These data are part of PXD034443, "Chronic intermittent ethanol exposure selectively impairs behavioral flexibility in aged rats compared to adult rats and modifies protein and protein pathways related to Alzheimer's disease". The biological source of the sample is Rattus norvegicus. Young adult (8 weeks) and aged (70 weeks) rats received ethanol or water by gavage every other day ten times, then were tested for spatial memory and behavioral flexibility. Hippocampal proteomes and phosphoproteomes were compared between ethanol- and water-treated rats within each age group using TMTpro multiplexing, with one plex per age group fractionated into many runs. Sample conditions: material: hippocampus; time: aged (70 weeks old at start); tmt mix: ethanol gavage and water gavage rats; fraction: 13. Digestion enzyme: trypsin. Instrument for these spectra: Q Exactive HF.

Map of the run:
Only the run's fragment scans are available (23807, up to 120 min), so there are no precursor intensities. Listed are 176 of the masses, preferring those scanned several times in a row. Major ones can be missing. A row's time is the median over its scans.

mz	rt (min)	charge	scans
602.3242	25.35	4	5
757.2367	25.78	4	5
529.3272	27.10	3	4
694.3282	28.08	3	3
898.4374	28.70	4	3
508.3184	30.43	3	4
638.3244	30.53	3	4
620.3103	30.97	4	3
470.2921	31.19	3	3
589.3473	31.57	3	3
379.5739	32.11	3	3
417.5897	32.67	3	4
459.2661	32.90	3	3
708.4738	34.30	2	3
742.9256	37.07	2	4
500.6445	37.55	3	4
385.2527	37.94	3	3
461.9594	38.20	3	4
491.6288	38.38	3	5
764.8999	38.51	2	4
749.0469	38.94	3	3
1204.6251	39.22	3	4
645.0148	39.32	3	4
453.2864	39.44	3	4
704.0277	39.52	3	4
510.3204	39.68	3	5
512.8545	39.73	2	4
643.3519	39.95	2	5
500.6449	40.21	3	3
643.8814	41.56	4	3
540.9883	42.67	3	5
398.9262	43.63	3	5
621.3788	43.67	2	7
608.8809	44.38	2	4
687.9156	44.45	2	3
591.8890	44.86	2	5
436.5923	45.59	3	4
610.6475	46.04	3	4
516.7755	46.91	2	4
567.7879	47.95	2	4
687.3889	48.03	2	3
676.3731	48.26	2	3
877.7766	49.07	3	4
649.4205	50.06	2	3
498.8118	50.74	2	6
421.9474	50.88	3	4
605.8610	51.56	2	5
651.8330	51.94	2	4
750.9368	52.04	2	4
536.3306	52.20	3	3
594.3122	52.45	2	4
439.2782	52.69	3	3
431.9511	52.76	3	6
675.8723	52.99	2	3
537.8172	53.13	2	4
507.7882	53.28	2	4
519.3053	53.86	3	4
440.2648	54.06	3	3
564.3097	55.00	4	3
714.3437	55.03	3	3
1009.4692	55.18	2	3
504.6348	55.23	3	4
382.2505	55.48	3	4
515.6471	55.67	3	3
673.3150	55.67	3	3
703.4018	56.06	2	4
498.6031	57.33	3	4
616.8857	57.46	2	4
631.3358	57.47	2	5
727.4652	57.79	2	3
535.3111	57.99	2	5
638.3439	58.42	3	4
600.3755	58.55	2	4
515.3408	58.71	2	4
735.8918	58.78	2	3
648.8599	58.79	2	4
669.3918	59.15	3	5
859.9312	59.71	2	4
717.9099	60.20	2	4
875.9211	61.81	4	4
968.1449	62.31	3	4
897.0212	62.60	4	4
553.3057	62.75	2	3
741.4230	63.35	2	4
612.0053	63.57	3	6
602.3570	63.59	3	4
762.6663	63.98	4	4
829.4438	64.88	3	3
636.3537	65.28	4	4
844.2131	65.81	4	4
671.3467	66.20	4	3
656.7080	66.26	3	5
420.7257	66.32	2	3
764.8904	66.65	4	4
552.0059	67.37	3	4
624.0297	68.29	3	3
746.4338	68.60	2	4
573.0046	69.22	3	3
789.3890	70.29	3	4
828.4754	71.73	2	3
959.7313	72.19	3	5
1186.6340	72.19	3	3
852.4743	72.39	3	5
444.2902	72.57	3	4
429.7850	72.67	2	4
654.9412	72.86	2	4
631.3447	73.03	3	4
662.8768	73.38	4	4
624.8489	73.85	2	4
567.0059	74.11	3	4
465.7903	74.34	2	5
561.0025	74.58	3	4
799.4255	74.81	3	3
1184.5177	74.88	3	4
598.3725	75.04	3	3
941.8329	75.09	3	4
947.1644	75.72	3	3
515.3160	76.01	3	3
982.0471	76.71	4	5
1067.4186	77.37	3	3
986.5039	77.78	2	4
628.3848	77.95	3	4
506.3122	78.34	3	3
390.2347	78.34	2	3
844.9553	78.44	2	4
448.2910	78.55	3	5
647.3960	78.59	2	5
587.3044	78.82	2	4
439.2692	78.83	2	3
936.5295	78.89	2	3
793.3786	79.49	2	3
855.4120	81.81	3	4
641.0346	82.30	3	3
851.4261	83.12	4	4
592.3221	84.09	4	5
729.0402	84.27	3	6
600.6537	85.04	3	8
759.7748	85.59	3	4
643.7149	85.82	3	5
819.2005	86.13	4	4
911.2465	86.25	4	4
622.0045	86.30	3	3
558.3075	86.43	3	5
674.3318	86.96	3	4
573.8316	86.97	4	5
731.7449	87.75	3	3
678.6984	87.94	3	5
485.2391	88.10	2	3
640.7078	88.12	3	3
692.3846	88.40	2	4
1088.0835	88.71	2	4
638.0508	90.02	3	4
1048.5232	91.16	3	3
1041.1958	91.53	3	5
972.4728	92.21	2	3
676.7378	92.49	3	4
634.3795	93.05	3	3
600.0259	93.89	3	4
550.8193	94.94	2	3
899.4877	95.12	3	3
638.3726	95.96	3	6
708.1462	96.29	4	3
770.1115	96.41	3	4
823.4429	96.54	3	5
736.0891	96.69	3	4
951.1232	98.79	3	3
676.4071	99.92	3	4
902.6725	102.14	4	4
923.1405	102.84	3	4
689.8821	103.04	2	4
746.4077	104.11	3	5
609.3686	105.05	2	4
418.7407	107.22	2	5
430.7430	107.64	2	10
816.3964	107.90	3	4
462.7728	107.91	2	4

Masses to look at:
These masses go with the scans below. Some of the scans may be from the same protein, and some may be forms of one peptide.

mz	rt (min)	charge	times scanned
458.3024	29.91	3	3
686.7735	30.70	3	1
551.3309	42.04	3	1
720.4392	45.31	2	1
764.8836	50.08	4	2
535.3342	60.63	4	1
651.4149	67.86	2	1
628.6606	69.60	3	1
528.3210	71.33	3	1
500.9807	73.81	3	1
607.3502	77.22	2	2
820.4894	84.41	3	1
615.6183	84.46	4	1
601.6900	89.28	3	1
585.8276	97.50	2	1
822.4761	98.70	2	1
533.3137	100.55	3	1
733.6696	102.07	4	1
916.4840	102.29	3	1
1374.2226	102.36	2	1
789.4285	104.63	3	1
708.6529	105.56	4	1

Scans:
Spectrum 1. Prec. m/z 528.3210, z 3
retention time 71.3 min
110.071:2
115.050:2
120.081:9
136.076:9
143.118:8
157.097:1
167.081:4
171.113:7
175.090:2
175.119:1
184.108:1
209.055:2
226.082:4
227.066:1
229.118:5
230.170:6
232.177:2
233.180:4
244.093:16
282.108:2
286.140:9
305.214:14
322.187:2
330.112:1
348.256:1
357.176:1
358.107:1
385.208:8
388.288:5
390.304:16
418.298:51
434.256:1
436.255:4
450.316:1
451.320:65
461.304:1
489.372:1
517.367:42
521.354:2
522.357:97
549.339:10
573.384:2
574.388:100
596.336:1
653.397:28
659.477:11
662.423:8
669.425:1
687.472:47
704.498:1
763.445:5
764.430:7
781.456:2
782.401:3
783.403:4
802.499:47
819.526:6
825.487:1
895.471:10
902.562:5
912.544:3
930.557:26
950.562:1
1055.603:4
Annotated peaks:
| m/z | ion |
|---|---|
| 143.12 | int GL-CO |
| 157.10 | int VG |
| 171.11 | int GL |
| 229.12 | int LD |
| 244.09 | int DQ |
| 286.14 | int GLD |
| 305.21 | intact tag |
| 357.18 | int LDQ |
| 385.21 | int VGLD |
| 390.30 | a1 |
| 418.30 | b1 |
| 451.32 | y1 |
| 489.37 | a2 |
| 517.37 | b2 |
| 522.36 | y2 |
| 574.39 | b3 |
| 653.40 | y3 |
| 659.48 | a4 |
| 687.47 | b4 |
| 763.45 | y4-H2O |
| 764.43 | y4-NH3 |
| 781.46 | y4 |
| 802.50 | b5 |
| 902.56 | a6 |
| 912.54 | b6-H2O |
| 930.56 | b6 |
Candidate sequences: {"(tmtpro)-IVGLDQMAK(tmtpro)": "99%"}
Protein: Myosin-11 (Fragments) (Myh11, Q63862)

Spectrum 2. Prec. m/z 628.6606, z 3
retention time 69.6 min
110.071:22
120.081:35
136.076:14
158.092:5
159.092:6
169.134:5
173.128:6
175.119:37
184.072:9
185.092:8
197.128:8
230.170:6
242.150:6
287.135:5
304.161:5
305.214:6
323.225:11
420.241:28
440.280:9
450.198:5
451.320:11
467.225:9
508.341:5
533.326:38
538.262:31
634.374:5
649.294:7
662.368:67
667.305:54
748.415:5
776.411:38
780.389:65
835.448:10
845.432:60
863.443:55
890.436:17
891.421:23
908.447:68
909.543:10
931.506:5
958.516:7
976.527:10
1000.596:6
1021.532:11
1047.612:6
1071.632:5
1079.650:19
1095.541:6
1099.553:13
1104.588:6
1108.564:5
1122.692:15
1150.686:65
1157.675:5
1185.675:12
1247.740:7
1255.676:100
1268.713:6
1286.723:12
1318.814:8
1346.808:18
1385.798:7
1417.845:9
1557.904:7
Annotated peaks:
| m/z | ion |
|---|---|
| 136.08 | imm Y |
| 158.09 | y1-NH3 |
| 175.12 | y1 |
| 242.15 | int LQ |
| 287.14 | y2-NH3 |
| 304.16 | y2 |
| 305.21 | intact tag |
| 420.24 | b1 |
| 450.20 | y3-NH3 |
| 467.23 | y3 |
| 533.33 | b2 |
| 538.26 | y4 |
| 634.37 | a3 |
| 649.29 | y5-H2O |
| 662.37 | b3 |
| 667.31 | y5 |
| 748.42 | a4 |
| 776.41 | b4 |
| 780.39 | y6 |
| 835.45 | a5 |
| 845.43 | b5-H2O |
| 863.44 | b5 |
| 890.44 | y7-H2O |
| 891.42 | y7-NH3 |
| 908.45 | y7 |
| 958.52 | b6-H2O |
| 976.53 | b6 |
| 1021.53 | y8 |
| 1104.59 | b7 |
| 1108.56 | y9 |
Candidate sequences: {"(tmtpro)-DLENSLQIEAYER": "99%"}
Protein: Serine/threonine-protein kinase MRCK beta (Cdc42bpb, Q7TT49)

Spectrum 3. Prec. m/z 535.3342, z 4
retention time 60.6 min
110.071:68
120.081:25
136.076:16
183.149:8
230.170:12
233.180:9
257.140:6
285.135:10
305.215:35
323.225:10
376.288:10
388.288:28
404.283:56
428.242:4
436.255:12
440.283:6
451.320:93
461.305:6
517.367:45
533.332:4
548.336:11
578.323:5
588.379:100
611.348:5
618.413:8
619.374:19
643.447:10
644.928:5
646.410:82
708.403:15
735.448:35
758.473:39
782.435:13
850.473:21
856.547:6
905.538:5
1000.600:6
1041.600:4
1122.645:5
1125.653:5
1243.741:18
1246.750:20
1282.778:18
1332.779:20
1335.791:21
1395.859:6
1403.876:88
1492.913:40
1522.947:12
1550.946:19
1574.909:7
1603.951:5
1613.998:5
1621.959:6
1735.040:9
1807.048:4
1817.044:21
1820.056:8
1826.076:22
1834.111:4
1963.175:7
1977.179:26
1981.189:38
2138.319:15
Annotated peaks:
| m/z | ion |
|---|---|
| 110.07 | imm H |
| 120.08 | imm F |
| 257.14 | int FH-CO |
| 285.14 | int FH |
| 305.22 | intact tag |
| 376.29 | a1 |
| 404.28 | b1 |
| 451.32 | y1 |
| 517.37 | b2 |
| 548.34 | int K(tmtpro)D |
| 588.38 | y2 |
| 618.41 | a3 |
| 643.45 | int PLK(tmtpro) |
| 644.93 | b6++ |
| 646.41 | b3 |
| 735.45 | y3 |
| 758.47 | int PLK(tmtpro)D |
| 850.47 | y4 |
| 856.55 | b5 |
| 905.54 | int PLK(tmtpro)DF |
| 1282.78 | y5 |
| 1395.86 | y6 |
| 1403.88 | b7 |
| 1492.91 | y7 |
| 1522.95 | a8 |
| 1550.95 | b8 |
| 1603.95 | y8-H2O |
| 1621.96 | y8 |
| 1735.04 | y9 |
| 2138.32 | prec |
Candidate sequences: {"(tmtpro)-VIEPLK(tmtpro)DFHK(tmtpro)": "99%"}
Protein: GMP synthase [glutamine-hydrolyzing] (Gmps, Q4V7C6)

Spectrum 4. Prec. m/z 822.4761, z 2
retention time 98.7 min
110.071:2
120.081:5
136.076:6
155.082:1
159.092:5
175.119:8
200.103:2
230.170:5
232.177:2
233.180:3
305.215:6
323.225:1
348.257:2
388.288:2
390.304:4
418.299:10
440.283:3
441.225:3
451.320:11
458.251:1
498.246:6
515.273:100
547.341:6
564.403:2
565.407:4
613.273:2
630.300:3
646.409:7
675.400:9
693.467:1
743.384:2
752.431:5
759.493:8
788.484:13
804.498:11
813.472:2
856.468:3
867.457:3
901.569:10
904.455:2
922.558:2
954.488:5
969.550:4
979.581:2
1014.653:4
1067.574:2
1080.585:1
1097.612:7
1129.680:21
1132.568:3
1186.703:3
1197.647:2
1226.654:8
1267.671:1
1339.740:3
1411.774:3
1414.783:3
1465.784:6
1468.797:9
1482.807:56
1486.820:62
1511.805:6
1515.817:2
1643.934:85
Annotated peaks:
| m/z | ion |
|---|---|
| 155.08 | int GP |
| 159.09 | imm W |
| 175.12 | y1 |
| 305.22 | intact tag |
| 390.30 | a1 |
| 418.30 | b1 |
| 441.23 | y3-NH3 |
| 458.25 | y3 |
| 498.25 | y4-NH3 |
| 515.27 | y4 |
| 547.34 | b2 |
| 613.27 | y5-NH3 |
| 630.30 | y5 |
| 675.40 | b3 |
| 743.38 | y6 |
| 788.48 | b4 |
| 813.47 | prec-H2O++ |
| 856.47 | y7 |
| 901.57 | b5 |
| 969.55 | y8 |
| 1014.65 | b6 |
| 1080.59 | y9-NH3 |
| 1097.61 | y9 |
| 1129.68 | b7 |
| 1186.70 | b8 |
| 1226.65 | y10 |
| 1643.93 | prec |
Candidate sequences: {"(tmtpro)-LEQLLLDGPWR": "99%"}
Protein: Serine/threonine-protein kinase MRCK beta (Cdc42bpb, Q7TT49)

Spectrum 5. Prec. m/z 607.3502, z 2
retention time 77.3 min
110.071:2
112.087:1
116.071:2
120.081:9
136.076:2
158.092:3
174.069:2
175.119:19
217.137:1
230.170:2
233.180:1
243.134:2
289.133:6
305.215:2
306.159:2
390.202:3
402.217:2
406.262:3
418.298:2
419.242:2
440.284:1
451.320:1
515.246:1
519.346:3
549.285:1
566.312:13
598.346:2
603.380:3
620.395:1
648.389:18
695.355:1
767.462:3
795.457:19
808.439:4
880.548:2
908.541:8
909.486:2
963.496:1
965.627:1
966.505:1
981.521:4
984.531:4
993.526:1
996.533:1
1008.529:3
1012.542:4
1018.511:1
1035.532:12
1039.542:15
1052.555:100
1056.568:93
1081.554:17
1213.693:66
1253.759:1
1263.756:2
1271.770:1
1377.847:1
Annotated peaks:
| m/z | ion |
|---|---|
| 112.09 | imm R-NH3 |
| 120.08 | imm F |
| 158.09 | y1-NH3 |
| 175.12 | y1 |
| 289.13 | y2-NH3 |
| 305.22 | intact tag |
| 306.16 | y2 |
| 390.20 | int LEF |
| 402.22 | y3-NH3 |
| 406.26 | b1 |
| 419.24 | y3 |
| 519.35 | b2 |
| 549.29 | y4-NH3 |
| 566.31 | y4 |
| 598.35 | prec-H2O++ |
| 620.40 | a3 |
| 648.39 | b3 |
| 695.36 | y5 |
| 767.46 | a4 |
| 795.46 | b4 |
| 808.44 | y6 |
| 880.55 | a5 |
| 908.54 | b5 |
| 1213.69 | prec |
Candidate sequences: {"(tmtpro)-TLEFLMR": "99%"}
Protein: Rho GTPase activating protein 32 (Arhgap32, A0ABK0LN08)

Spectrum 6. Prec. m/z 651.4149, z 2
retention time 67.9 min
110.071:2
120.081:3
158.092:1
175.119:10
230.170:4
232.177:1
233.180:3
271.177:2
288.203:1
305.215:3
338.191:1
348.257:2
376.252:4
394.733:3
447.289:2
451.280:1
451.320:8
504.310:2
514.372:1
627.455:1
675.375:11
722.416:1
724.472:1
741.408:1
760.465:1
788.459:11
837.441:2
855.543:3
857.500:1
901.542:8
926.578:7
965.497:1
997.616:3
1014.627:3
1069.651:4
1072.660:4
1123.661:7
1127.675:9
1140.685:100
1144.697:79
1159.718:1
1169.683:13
Annotated peaks:
| m/z | ion |
|---|---|
| 158.09 | y1-NH3 |
| 175.12 | y1 |
| 271.18 | y2-NH3 |
| 288.20 | y2 |
| 305.22 | intact tag |
| 348.26 | a1 |
| 376.25 | b1 |
| 447.29 | b2 |
| 504.31 | b3 |
| 514.37 | y4 |
| 627.46 | y5 |
| 675.38 | b5 |
| 724.47 | y6-NH3 |
| 760.47 | a6 |
| 788.46 | b6 |
| 855.54 | y8 |
| 901.54 | b7 |
| 926.58 | y9 |
| 1014.63 | b8 |
Candidate sequences: {"(tmtpro)-AAGGNLLILR": "99%"}
Protein: F-box protein 41 (Fbxo41, A0A0G2K9A9)

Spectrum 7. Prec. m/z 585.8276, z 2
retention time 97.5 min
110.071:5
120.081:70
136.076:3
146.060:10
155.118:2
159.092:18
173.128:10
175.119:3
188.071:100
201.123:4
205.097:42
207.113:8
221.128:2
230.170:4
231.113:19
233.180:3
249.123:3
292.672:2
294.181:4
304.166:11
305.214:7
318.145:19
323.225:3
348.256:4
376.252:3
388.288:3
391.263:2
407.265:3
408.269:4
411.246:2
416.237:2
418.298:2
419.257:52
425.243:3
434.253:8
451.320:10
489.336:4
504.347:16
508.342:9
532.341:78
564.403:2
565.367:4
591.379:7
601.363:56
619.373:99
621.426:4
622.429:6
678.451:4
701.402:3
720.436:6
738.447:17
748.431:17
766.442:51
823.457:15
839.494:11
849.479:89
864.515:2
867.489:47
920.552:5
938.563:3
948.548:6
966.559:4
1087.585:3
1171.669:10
Annotated peaks:
| m/z | ion |
|---|---|
| 120.08 | imm F |
| 159.09 | imm W |
| 173.13 | int IS-CO |
| 201.12 | int IS |
| 205.10 | y1 |
| 221.13 | int FT-CO |
| 231.11 | int FT-H2O |
| 249.12 | int FT |
| 304.17 | y2 |
| 305.21 | intact tag |
| 391.26 | a1 |
| 419.26 | b1 |
| 504.35 | a2 |
| 532.34 | b2 |
| 591.38 | a3 |
| 601.36 | b3-H2O |
| 619.37 | b3 |
| 738.45 | a4 |
| 748.43 | b4-H2O |
| 766.44 | b4 |
| 839.49 | a5 |
| 849.48 | b5-H2O |
| 867.49 | b5 |
| 938.56 | a6 |
| 948.55 | b6-H2O |
| 966.56 | b6 |
Candidate sequences: {"(tmtpro)-NISFTVW": "99%"}
Protein: ADP-ribosylation factor 1 (Arf1, P84079) (or a close relative)

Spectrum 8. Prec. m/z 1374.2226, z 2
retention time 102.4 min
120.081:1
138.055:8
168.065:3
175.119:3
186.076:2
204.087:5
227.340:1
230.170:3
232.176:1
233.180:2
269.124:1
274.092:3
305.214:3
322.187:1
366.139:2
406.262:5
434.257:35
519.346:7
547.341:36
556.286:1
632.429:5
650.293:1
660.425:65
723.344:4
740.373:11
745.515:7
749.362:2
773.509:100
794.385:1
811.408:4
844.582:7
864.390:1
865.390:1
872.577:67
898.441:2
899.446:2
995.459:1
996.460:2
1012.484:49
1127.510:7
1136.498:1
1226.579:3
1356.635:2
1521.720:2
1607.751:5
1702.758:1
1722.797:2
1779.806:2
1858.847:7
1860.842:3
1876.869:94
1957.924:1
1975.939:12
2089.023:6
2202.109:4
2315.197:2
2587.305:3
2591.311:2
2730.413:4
Annotated peaks:
| m/z | ion |
|---|---|
| 120.08 | imm F |
| 175.12 | y1 |
| 269.12 | int PGN |
| 305.21 | intact tag |
| 322.19 | y2 |
| 406.26 | a1 |
| 434.26 | b1 |
| 519.35 | a2 |
| 547.34 | b2 |
| 556.29 | y4 |
| 632.43 | a3 |
| 650.29 | int PGNSFF |
| 660.43 | b3 |
| 723.34 | y6-NH3 |
| 740.37 | y6 |
| 745.52 | a4 |
| 773.51 | b4 |
| 794.39 | y7-NH3 |
| 811.41 | y7 |
| 844.58 | a5 |
| 872.58 | b5 |
| 898.44 | y8 |
| 995.46 | y9-NH3 |
| 1012.48 | y9 |
| 1127.51 | y10 |
| 1226.58 | y11 |
| 1607.75 | y14 |
| 1858.85 | y17-NH3 |
| 1957.92 | y18-NH3 |
Candidate sequences: {"(tmtpro)-EILLVPGNSFFVDNSAPSSFFR": "99%"}
Protein: Kynurenine/alpha-aminoadipate aminotransferase, mitochondrial (Aadat, Q64602)

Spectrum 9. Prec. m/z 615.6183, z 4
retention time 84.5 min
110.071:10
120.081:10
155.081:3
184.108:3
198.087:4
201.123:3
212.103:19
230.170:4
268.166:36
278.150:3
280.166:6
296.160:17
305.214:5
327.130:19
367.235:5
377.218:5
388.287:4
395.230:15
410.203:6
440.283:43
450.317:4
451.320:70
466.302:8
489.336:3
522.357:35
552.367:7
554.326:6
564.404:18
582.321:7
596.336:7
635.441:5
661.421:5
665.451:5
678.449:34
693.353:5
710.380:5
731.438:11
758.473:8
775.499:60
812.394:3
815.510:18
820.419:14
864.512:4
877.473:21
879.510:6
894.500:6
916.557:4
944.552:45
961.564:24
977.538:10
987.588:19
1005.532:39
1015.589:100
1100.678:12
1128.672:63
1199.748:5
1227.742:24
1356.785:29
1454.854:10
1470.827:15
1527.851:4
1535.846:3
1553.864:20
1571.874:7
Annotated peaks:
| m/z | ion |
|---|---|
| 110.07 | imm H |
| 120.08 | imm F |
| 184.11 | int PN-CO |
| 212.10 | int PN |
| 305.21 | intact tag |
| 451.32 | y1 |
| 564.40 | y2 |
| 661.42 | y3-NH3 |
| 678.45 | b3 |
| 758.47 | y4-NH3 |
| 775.50 | y4 |
| 815.51 | b4 |
| 916.56 | a5 |
| 944.55 | b5 |
| 987.59 | a6 |
| 1015.59 | b6 |
| 1100.68 | a7 |
| 1128.67 | b7 |
| 1199.75 | a8 |
| 1227.74 | b8 |
| 1356.79 | b9 |
| 1470.83 | b10 |
| 1553.86 | b11-H2O |
| 1571.87 | b11 |
Candidate sequences: {"(tmtpro)-FILHEALVENTIPNIK(tmtpro)": "99%"}
Protein: Opioid growth factor receptor-like protein 1 (Ogfrl1, Q4KLH3)

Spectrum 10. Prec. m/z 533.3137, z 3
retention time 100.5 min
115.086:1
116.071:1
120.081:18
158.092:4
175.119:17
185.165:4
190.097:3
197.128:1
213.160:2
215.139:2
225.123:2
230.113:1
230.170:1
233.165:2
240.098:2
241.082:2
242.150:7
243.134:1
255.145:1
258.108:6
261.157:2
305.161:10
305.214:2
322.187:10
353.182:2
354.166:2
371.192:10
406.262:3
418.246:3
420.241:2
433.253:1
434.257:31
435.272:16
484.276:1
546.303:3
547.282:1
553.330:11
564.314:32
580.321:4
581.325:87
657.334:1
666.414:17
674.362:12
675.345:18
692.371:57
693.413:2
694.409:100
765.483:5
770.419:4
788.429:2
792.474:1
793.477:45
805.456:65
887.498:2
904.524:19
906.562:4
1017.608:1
Annotated peaks:
| m/z | ion |
|---|---|
| 120.08 | imm F |
| 158.09 | y1-NH3 |
| 175.12 | y1 |
| 185.17 | int LV-CO |
| 213.16 | int LV |
| 215.14 | int EI-CO |
| 225.12 | int EI-H2O |
| 230.11 | int QE-CO |
| 240.10 | int QE-H2O |
| 242.15 | int LQ |
| 243.13 | int EI |
| 258.11 | int QE |
| 305.16 | y2-NH3 |
| 305.21 | intact tag |
| 322.19 | y2 |
| 353.18 | int LQE-H2O |
| 371.19 | int LQE |
| 406.26 | a1 |
| 418.25 | y3-NH3 |
| 434.26 | b1 |
| 435.27 | y3 |
| 484.28 | int LQEI |
| 546.30 | y4-H2O |
| 547.28 | y4-NH3 |
| 553.33 | a2 |
| 564.31 | y4 |
| 581.33 | b2 |
| 666.41 | a3 |
| 674.36 | y5-H2O |
| 675.35 | y5-NH3 |
| 692.37 | y5 |
| 694.41 | b3 |
| 765.48 | a4 |
| 788.43 | y6-NH3 |
| 793.48 | b4 |
| 805.46 | y6 |
| 887.50 | y7-NH3 |
| 904.52 | y7 |
| 906.56 | b5 |
| 1017.61 | y8 |
Candidate sequences: {"(tmtpro)-EFLVLQEIFR": "99%"}
Protein: Calcium uptake protein 3, mitochondrial (Micu3, A0A8I6A2H6)

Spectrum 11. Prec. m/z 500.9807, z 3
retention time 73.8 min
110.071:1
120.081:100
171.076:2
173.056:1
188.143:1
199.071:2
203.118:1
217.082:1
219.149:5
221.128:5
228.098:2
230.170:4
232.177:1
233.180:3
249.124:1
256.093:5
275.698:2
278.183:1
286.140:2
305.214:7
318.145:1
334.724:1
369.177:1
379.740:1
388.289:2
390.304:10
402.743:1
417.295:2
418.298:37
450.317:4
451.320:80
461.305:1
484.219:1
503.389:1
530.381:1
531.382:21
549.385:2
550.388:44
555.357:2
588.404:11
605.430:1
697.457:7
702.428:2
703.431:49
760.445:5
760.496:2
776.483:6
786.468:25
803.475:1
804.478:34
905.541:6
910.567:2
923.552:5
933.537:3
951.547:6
Annotated peaks:
| m/z | ion |
|---|---|
| 120.08 | imm F |
| 173.06 | int GD |
| 199.07 | int DT-H2O |
| 217.08 | int DT |
| 221.13 | int TF-CO |
| 249.12 | int TF |
| 275.70 | y2++ |
| 286.14 | int IGD |
| 305.21 | intact tag |
| 390.30 | a1 |
| 418.30 | b1 |
| 451.32 | y1 |
| 503.39 | a2 |
| 531.38 | b2 |
| 550.39 | y2 |
| 588.40 | b3 |
| 697.46 | y3 |
| 703.43 | b4 |
| 776.48 | a5 |
| 786.47 | b5-H2O |
| 804.48 | b5 |
| 923.55 | a6 |
| 933.54 | b6-H2O |
| 951.55 | b6 |
Candidate sequences: {"(tmtpro)-IIGDTFVK(tmtpro)": "99%"}
Protein: GMP synthase [glutamine-hydrolyzing] (Gmps, Q4V7C6)

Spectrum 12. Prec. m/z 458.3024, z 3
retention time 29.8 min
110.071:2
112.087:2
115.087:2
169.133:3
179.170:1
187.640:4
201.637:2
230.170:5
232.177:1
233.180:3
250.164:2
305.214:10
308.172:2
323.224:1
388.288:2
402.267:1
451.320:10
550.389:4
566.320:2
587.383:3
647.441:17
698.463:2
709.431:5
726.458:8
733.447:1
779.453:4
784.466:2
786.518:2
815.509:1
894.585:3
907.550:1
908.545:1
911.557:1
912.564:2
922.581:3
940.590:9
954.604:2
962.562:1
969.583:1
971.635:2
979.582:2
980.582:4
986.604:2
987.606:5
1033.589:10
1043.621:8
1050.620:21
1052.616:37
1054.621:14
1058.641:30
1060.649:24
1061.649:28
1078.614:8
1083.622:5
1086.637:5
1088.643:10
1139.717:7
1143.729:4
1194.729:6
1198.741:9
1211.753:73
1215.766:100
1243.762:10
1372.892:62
Annotated peaks:
| m/z | ion |
|---|---|
| 112.09 | imm R-NH3 |
| 305.21 | intact tag |
| 402.27 | b1 |
| 451.32 | y1 |
| 550.39 | y2 |
| 647.44 | y3 |
| 698.46 | a4 |
| 709.43 | b4-NH3 |
| 726.46 | b4 |
| 786.52 | y4-NH3 |
| 894.59 | a6 |
| 922.58 | b6 |
| 954.60 | y6-NH3 |
| 971.64 | y6 |
| 1372.89 | prec |
Candidate sequences: {"(tmtpro)-PPARPVK(tmtpro)": "65%"}
Protein: KH domain-containing, RNA-binding, signal transduction-associated protein 1 (Khdrbs1, Q91V33), if the peptide is right

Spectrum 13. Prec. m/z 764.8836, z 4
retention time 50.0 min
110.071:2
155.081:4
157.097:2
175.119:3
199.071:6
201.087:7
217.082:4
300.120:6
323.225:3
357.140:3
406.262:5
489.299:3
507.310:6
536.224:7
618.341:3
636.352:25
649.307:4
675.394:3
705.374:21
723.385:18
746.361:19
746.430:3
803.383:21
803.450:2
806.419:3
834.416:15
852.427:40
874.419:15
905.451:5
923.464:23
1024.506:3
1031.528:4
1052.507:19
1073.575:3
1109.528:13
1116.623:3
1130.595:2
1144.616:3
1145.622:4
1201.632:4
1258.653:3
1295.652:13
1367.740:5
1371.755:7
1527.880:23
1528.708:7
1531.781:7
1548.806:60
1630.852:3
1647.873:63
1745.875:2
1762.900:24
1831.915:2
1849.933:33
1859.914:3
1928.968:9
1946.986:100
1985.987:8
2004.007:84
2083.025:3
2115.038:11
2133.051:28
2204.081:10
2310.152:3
Annotated peaks:
| m/z | ion |
|---|---|
| 155.08 | int GP |
| 175.12 | y1 |
| 199.07 | int ES-H2O |
| 201.09 | int EA |
| 217.08 | int ES |
| 300.12 | int PSD |
| 357.14 | int GPSD |
| 406.26 | b1 |
| 489.30 | b2-H2O |
| 507.31 | b2 |
| 536.22 | y4 |
| 618.34 | b3-H2O |
| 636.35 | b3 |
| 649.31 | y5 |
| 705.37 | b4-H2O |
| 723.39 | b4 |
| 746.36 | y6 |
| 803.38 | y7 |
| 834.42 | b5-H2O |
| 852.43 | b5 |
| 874.42 | y8 |
| 905.45 | b6-H2O |
| 923.46 | b6 |
| 1024.51 | a7 |
| 1052.51 | b7 |
| 1109.53 | b8 |
| 1295.65 | y13 |
| 1531.78 | y15-NH3 |
| 1548.81 | y15 |
| 1630.85 | y16-NH3 |
| 1647.87 | y16 |
| 1745.88 | y17-NH3 |
| 1762.90 | y17 |
| 1831.92 | y18-H2O |
| 1849.93 | y18 |
| 1928.97 | y19-H2O |
| 1946.99 | y19 |
| 1985.99 | y20-H2O |
| 2004.01 | y20 |
| 2083.03 | b18 |
| 2115.04 | y21-H2O |
| 2133.05 | y21 |
| 2204.08 | y22 |
| 2310.15 | b21 |
Candidate sequences: {"(tmtpro)-TTESEAEGPSDVPRPGPAVAGPLNSC(cam)R via the M+1 peak": "99%"}
Protein: F-box protein 41 (Fbxo41, A0A0G2K9A9)

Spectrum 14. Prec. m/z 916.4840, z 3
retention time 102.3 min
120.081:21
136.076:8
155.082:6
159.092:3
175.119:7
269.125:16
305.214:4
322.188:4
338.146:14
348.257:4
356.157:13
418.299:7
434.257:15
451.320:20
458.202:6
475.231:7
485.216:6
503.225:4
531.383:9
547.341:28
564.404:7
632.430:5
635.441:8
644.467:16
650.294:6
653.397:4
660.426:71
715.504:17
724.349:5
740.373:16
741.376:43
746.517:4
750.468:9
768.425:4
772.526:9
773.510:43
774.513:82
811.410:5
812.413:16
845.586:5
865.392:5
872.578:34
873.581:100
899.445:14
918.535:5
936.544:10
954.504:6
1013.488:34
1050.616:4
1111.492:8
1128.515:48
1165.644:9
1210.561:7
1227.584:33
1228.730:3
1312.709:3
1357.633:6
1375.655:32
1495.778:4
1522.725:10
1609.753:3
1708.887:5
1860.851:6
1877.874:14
Same neutral mass as scan 8, at another charge and at about the same time. Shared peaks include scan 8's b2, b3, b4, b5, y1, y2, y6 and y7.
Annotated peaks:
| m/z | ion |
|---|---|
| 120.08 | imm F |
| 175.12 | y1 |
| 269.13 | int PGN |
| 305.21 | intact tag |
| 322.19 | y2 |
| 356.16 | int PGNS |
| 434.26 | b1 |
| 503.23 | int PGNSF |
| 547.34 | b2 |
| 632.43 | a3 |
| 650.29 | int PGNSFF |
| 660.43 | b3 |
| 740.37 | y6 |
| 773.51 | b4 |
| 811.41 | y7 |
| 872.58 | b5 |
Candidate sequences: {"(tmtpro)-EILLVPGNSFFVDNSAPSSFFR": "90%"}
Protein: Kynurenine/alpha-aminoadipate aminotransferase, mitochondrial (Aadat, Q64602)

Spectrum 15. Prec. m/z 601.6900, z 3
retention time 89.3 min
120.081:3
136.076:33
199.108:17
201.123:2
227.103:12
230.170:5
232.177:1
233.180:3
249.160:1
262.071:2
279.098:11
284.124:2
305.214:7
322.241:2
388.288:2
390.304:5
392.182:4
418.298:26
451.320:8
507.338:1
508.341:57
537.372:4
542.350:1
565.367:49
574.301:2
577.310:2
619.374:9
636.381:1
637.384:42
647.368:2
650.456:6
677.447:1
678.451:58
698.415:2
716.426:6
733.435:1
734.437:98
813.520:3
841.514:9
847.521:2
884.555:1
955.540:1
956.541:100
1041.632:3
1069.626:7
Annotated peaks:
| m/z | ion |
|---|---|
| 120.08 | imm F |
| 136.08 | imm Y |
| 199.11 | int PE-CO |
| 227.10 | int PE |
| 279.10 | int YD |
| 284.12 | int PEG |
| 305.21 | intact tag |
| 390.30 | a1 |
| 392.18 | int LYD |
| 418.30 | b1 |
| 451.32 | y1 |
| 508.34 | y2 |
| 537.37 | a2 |
| 565.37 | b2 |
| 619.37 | y3-H2O |
| 637.38 | y3 |
| 650.46 | a3 |
| 678.45 | b3 |
| 716.43 | y4-H2O |
| 734.44 | y4 |
| 813.52 | a4 |
| 841.51 | b4 |
| 847.52 | y5 |
| 956.54 | b5 |
| 1041.63 | a6 |
| 1069.63 | b6 |
Candidate sequences: {"(tmtpro)-LFLYDLPEGK(tmtpro)": "99%"}
Protein: Serine/threonine-protein kinase MRCK beta (Cdc42bpb, Q7TT49)

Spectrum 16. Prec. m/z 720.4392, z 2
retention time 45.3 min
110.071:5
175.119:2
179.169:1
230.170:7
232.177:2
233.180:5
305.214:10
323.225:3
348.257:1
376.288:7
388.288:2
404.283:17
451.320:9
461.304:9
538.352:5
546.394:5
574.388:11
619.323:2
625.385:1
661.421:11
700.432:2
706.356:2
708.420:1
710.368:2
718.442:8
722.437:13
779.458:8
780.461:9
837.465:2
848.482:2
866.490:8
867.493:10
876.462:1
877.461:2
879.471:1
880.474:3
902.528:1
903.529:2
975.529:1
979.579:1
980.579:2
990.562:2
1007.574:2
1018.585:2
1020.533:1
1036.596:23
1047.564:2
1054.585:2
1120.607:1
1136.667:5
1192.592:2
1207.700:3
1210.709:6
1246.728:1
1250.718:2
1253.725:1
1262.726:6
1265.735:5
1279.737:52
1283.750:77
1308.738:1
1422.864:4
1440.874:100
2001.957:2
Annotated peaks:
| m/z | ion |
|---|---|
| 305.21 | intact tag |
| 376.29 | a1 |
| 404.28 | b1 |
| 451.32 | y1 |
| 461.30 | b2 |
| 538.35 | y2 |
| 546.39 | a3 |
| 574.39 | b3 |
| 625.39 | y3 |
| 661.42 | b4 |
| 700.43 | b5-H2O |
| 718.44 | b5 |
| 722.44 | y4 |
| 779.46 | y5 |
| 848.48 | y6-H2O |
| 866.49 | y6 |
| 902.53 | b7 |
| 979.58 | y7 |
| 1018.59 | y8-H2O |
| 1036.60 | y8 |
Candidate sequences: {"(tmtpro)-VGLSGPSSK(tmtpro)": "99%"}
Protein: Host cell factor 1 (Hcfc1, D3ZN95)

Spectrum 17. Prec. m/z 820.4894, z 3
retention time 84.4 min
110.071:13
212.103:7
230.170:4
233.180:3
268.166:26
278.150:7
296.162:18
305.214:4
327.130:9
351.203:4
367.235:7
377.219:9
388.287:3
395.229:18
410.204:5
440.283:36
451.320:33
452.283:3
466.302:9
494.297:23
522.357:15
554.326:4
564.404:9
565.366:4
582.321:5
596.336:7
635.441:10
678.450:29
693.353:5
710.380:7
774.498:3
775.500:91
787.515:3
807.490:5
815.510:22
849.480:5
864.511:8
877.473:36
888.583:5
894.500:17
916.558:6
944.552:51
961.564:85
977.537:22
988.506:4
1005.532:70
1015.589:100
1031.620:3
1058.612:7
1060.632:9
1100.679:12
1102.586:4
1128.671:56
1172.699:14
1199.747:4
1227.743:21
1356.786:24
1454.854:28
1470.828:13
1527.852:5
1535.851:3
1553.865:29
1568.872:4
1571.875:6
Same neutral mass as scan 9, at another charge and at about the same time. The peaks in common include that scan's b7, b8, b9, b10, b11, y1, y2 and y4.
Annotated peaks:
| m/z | ion |
|---|---|
| 110.07 | imm H |
| 212.10 | int PN |
| 305.21 | intact tag |
| 451.32 | y1 |
| 452.28 | b1 |
| 564.40 | y2 |
| 565.37 | b2 |
| 678.45 | b3 |
| 775.50 | y4 |
| 787.52 | a4 |
| 815.51 | b4 |
| 888.58 | y5 |
| 916.56 | a5 |
| 944.55 | b5 |
| 1015.59 | b6 |
| 1100.68 | a7 |
| 1128.67 | b7 |
| 1199.75 | a8 |
| 1227.74 | b8 |
| 1356.79 | b9 |
| 1470.83 | b10 |
| 1553.87 | b11-H2O |
| 1571.88 | b11 |
Candidate sequences: {"(tmtpro)-FILHEALVENTIPNIK(tmtpro)": "99%"}
Protein: Opioid growth factor receptor-like protein 1 (Ogfrl1, Q4KLH3)

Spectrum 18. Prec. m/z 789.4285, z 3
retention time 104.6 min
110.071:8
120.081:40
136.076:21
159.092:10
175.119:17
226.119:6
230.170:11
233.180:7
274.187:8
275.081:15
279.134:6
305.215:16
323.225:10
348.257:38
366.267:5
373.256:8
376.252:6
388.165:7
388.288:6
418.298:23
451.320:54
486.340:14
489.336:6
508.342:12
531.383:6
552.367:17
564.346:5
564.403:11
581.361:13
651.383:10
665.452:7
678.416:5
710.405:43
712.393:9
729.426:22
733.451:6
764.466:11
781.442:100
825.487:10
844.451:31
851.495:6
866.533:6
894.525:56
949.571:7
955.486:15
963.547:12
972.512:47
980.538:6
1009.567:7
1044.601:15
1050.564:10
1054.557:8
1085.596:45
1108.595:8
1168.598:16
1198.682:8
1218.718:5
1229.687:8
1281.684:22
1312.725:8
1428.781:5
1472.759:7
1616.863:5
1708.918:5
Annotated peaks:
| m/z | ion |
|---|---|
| 136.08 | imm Y |
| 175.12 | y1 |
| 274.19 | y2 |
| 275.08 | int C(cam)N |
| 305.22 | intact tag |
| 373.26 | y3 |
| 388.17 | int IC(cam)N |
| 418.30 | b1 |
| 486.34 | y4 |
| 581.36 | b2 |
| 710.41 | b3 |
| 712.39 | y6-NH3 |
| 729.43 | y6 |
| 781.44 | b4 |
| 844.45 | y7 |
| 866.53 | a5 |
| 894.53 | b5 |
| 955.49 | y8-NH3 |
| 972.51 | y8 |
| 1054.56 | b6 |
| 1085.60 | y9 |
| 1168.60 | b7 |
| 1198.68 | y10 |
| 1281.68 | b8 |
| 1312.73 | y11 |
| 1472.76 | y12 |
Candidate sequences: {"(tmtpro)-LYEAIC(cam)NLLQDQDLVVR": "99%"}
Protein: Importin N-terminal domain-containing protein (Ipo11, A0ABK0LEZ4)

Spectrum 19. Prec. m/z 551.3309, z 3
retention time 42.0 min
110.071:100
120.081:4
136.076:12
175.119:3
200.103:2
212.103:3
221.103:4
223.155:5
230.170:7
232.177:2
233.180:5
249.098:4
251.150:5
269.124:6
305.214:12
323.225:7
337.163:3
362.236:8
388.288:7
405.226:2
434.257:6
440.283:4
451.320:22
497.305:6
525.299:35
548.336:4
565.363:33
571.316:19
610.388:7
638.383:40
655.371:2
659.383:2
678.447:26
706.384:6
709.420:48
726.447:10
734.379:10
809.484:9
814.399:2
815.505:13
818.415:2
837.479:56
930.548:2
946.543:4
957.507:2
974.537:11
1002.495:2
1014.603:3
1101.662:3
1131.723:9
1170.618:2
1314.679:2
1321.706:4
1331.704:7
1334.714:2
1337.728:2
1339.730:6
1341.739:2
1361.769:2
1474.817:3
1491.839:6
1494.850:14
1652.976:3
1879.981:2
Annotated peaks:
| m/z | ion |
|---|---|
| 110.07 | imm H |
| 136.08 | imm Y |
| 200.10 | int AQ |
| 223.16 | int HL-CO |
| 251.15 | int HL |
| 305.21 | intact tag |
| 337.16 | int AQH |
| 362.24 | b1 |
| 451.32 | y1 |
| 497.31 | a2 |
| 525.30 | b2 |
| 548.34 | y2-NH3 |
| 565.36 | y2 |
| 610.39 | a3 |
| 638.38 | b3 |
| 678.45 | y3 |
| 709.42 | b4 |
| 809.48 | a5 |
| 815.51 | y4 |
| 837.48 | b5 |
| 946.54 | a6 |
| 957.51 | b6-NH3 |
| 974.54 | b6 |
| 1014.60 | y6 |
Candidate sequences: {"(tmtpro)-GYIAQHLNK(tmtpro)": "99%"}
Protein: Arginine-hydroxylase NDUFAF5, mitochondrial (Ndufaf5, B2GV71)

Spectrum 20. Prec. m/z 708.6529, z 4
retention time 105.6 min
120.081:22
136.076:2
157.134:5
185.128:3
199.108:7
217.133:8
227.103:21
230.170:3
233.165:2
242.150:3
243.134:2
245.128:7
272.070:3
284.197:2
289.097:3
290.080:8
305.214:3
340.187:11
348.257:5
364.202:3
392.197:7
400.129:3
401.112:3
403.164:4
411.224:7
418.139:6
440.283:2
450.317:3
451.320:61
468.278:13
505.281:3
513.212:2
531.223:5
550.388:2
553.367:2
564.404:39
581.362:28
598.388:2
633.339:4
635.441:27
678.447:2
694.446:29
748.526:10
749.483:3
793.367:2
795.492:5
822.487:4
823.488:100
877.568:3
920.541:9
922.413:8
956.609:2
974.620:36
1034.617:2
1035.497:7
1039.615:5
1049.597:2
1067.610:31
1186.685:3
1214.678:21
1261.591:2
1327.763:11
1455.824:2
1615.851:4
Annotated peaks:
| m/z | ion |
|---|---|
| 120.08 | imm F |
| 136.08 | imm Y |
| 157.13 | int LA-CO |
| 185.13 | int LA |
| 199.11 | int EP-CO |
| 217.13 | int PF-CO |
| 227.10 | int EP |
| 242.15 | int IQ |
| 243.13 | int LE |
| 245.13 | int PF |
| 272.07 | int C(cam)E-H2O |
| 289.10 | int QC(cam) |
| 290.08 | int C(cam)E |
| 305.21 | intact tag |
| 340.19 | int LEP |
| 392.20 | int PFF |
| 400.13 | int QC(cam)E-H2O |
| 403.16 | int C(cam)EI |
| 411.22 | int PELA |
| 418.14 | int QC(cam)E |
| 440.28 | a1 |
| 451.32 | y1 |
| 468.28 | b1 |
| 505.28 | int PFFI |
| 531.22 | int IQC(cam)E |
| 553.37 | a2 |
| 564.40 | y2 |
| 581.36 | b2 |
| 633.34 | int PFFIQ |
| 635.44 | y3 |
| 694.45 | b3 |
| 748.53 | y4 |
| 793.37 | int PFFIQC(cam) |
| 795.49 | a4 |
| 823.49 | b4 |
| 877.57 | y5 |
| 920.54 | b5 |
| 956.61 | y6-H2O |
| 974.62 | y6 |
| 1039.62 | a6 |
| 1049.60 | b6-H2O |
| 1067.61 | b6 |
| 1186.69 | a7 |
| 1214.68 | b7 |
| 1327.76 | b8 |
| 1455.82 | b9 |
| 1615.85 | b10 |
Candidate sequences: {"(tmtpro)-YILEPFFIQC(cam)EIPELAIK(tmtpro)": "99%"}
Protein: Solute carrier family 7 member 11 (Slc7a11, A0ABK0LY33)

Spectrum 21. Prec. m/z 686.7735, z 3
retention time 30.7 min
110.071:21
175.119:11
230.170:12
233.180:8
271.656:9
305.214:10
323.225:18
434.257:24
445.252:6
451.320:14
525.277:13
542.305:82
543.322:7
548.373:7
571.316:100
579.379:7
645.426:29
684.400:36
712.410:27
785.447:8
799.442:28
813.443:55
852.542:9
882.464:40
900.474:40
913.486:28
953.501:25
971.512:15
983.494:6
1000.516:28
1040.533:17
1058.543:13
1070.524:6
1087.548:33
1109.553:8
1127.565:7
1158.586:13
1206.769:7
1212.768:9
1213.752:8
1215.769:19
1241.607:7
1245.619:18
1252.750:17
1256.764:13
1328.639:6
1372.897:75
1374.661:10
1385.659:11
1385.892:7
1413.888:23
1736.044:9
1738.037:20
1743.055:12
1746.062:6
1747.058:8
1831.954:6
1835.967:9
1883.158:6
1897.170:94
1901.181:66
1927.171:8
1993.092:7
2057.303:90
Annotated peaks:
| m/z | ion |
|---|---|
| 305.21 | intact tag |
| 451.32 | y1 |
| 548.37 | y2 |
| 645.43 | y3 |
| 852.54 | b2 |
| 1206.77 | y5 |
| 1385.89 | a4 |
| 1413.89 | b4 |
Candidate sequences: {"(tmtpro)-K(tmtpro)DK(tmtpro)EPPK(tmtpro)": "90%"}
Protein: Serine/threonine-protein phosphatase 2A 56 kDa regulatory subunit (Ppp2r5d, A0A8I6A6K6)

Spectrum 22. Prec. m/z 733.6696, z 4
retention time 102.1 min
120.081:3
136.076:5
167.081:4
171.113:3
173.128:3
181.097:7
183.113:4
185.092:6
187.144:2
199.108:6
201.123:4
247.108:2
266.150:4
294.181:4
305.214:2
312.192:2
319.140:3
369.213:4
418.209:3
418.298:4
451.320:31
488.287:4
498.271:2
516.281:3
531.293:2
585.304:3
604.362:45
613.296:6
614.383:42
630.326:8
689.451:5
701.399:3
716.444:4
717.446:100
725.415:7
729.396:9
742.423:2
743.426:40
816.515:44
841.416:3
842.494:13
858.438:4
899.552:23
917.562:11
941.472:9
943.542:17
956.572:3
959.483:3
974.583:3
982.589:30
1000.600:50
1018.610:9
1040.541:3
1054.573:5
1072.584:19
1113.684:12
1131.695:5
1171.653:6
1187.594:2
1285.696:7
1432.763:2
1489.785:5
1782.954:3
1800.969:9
Annotated peaks:
| m/z | ion |
|---|---|
| 120.08 | imm F |
| 136.08 | imm Y |
| 171.11 | int IG |
| 173.13 | int VT-CO |
| 181.10 | int PT-H2O |
| 183.11 | int VT-H2O |
| 199.11 | int PT |
| 201.12 | int VT |
| 294.18 | int TIP-H2O |
| 305.21 | intact tag |
| 312.19 | int TIP |
| 319.14 | int GFN |
| 369.21 | int PTIG |
| 418.21 | int GFNV |
| 418.30 | b1 |
| 451.32 | y1 |
| 516.28 | int PTIGF |
| 604.36 | b3 |
| 614.38 | y2 |
| 630.33 | int PTIGFN |
| 689.45 | a4 |
| 717.45 | b4 |
| 725.42 | y3-H2O |
| 743.43 | y3 |
| 816.52 | b5 |
| 842.49 | y4 |
| 899.55 | b6-H2O |
| 917.56 | b6 |
| 943.54 | y5 |
| 1000.60 | b7-H2O |
| 1018.61 | b7 |
| 1054.57 | y6-H2O |
| 1072.58 | y6 |
| 1113.68 | b8-H2O |
| 1131.70 | b8 |
| 1171.65 | y7 |
| 1285.70 | y8 |
| 1432.76 | y9 |
| 1489.79 | y10 |
| 1782.95 | y13-H2O |
| 1800.97 | y13 |
Candidate sequences: {"(tmtpro)-LGEIVTTIPTIGFNVETVEYK(tmtpro)": "99%"}
Protein: ADP-ribosylation factor 1 (Arf1, P84079) (or a close relative)

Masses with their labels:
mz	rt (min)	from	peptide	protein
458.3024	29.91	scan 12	(tmtpro)-PPARPVK(tmtpro) (uncertain)	Khdrbs1, if the peptide is right
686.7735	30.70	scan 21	(tmtpro)-K(tmtpro)DK(tmtpro)EPPK(tmtpro)	Ppp2r5d
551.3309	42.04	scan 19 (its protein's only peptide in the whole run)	(tmtpro)-GYIAQHLNK(tmtpro)	Ndufaf5 (rests on one peptide)
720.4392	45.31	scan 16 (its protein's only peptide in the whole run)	(tmtpro)-VGLSGPSSK(tmtpro)	Hcfc1 (rests on one peptide)
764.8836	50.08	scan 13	(tmtpro)-TTESEAEGPSDVPRPGPAVAGPLNSC(cam)R via the M+1 peak	Fbxo41
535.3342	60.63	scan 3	(tmtpro)-VIEPLK(tmtpro)DFHK(tmtpro)	Gmps
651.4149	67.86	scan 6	(tmtpro)-AAGGNLLILR	Fbxo41
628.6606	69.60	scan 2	(tmtpro)-DLENSLQIEAYER	Cdc42bpb
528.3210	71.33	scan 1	(tmtpro)-IVGLDQMAK(tmtpro)	Myh11
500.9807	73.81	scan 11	(tmtpro)-IIGDTFVK(tmtpro)	Gmps
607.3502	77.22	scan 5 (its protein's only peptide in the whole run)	(tmtpro)-TLEFLMR	Arhgap32 (rests on one peptide)
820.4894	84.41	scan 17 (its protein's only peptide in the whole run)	(tmtpro)-FILHEALVENTIPNIK(tmtpro)	Ogfrl1 (rests on one peptide)
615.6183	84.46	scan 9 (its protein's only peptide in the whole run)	(tmtpro)-FILHEALVENTIPNIK(tmtpro)	Ogfrl1 (rests on one peptide)
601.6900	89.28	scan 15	(tmtpro)-LFLYDLPEGK(tmtpro)	Cdc42bpb
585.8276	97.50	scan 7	(tmtpro)-NISFTVW	Arf1 (or a close relative)
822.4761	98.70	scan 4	(tmtpro)-LEQLLLDGPWR	Cdc42bpb
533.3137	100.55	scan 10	(tmtpro)-EFLVLQEIFR	Micu3
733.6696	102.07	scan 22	(tmtpro)-LGEIVTTIPTIGFNVETVEYK(tmtpro)	Arf1 (or a close relative)
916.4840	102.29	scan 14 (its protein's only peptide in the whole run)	(tmtpro)-EILLVPGNSFFVDNSAPSSFFR	Aadat (rests on one peptide)
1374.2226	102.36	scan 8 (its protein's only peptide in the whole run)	(tmtpro)-EILLVPGNSFFVDNSAPSSFFR	Aadat (rests on one peptide)
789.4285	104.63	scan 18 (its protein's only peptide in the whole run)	(tmtpro)-LYEAIC(cam)NLLQDQDLVVR	Ipo11 (rests on one peptide)
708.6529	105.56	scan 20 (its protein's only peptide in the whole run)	(tmtpro)-YILEPFFIQC(cam)EIPELAIK(tmtpro)	Slc7a11 (rests on one peptide)

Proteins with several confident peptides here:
- Scans 2, 4 and 15: 3 peptides of Serine/threonine-protein kinase MRCK beta (Cdc42bpb, Q7TT49). These scans cover residues 10-20, 433-445 and 1127-1136 of its 1713 residues.
- Scans 3 and 11: 2 peptides of GMP synthase [glutamine-hydrolyzing] (Gmps, Q4V7C6). These scans cover residues 339-346 and 407-416 of its 693 residues.
- Scans 6 and 13: 2 peptides of F-box protein 41 (Fbxo41, A0A0G2K9A9). These scans cover residues 491-517 and 652-661 of its 952 residues.
- Scans 7 and 22: 2 peptides of ADP-ribosylation factor 1 (Arf1, P84079). These scans cover residues 39-66 of its 181 residues. Each could also come from a close relative.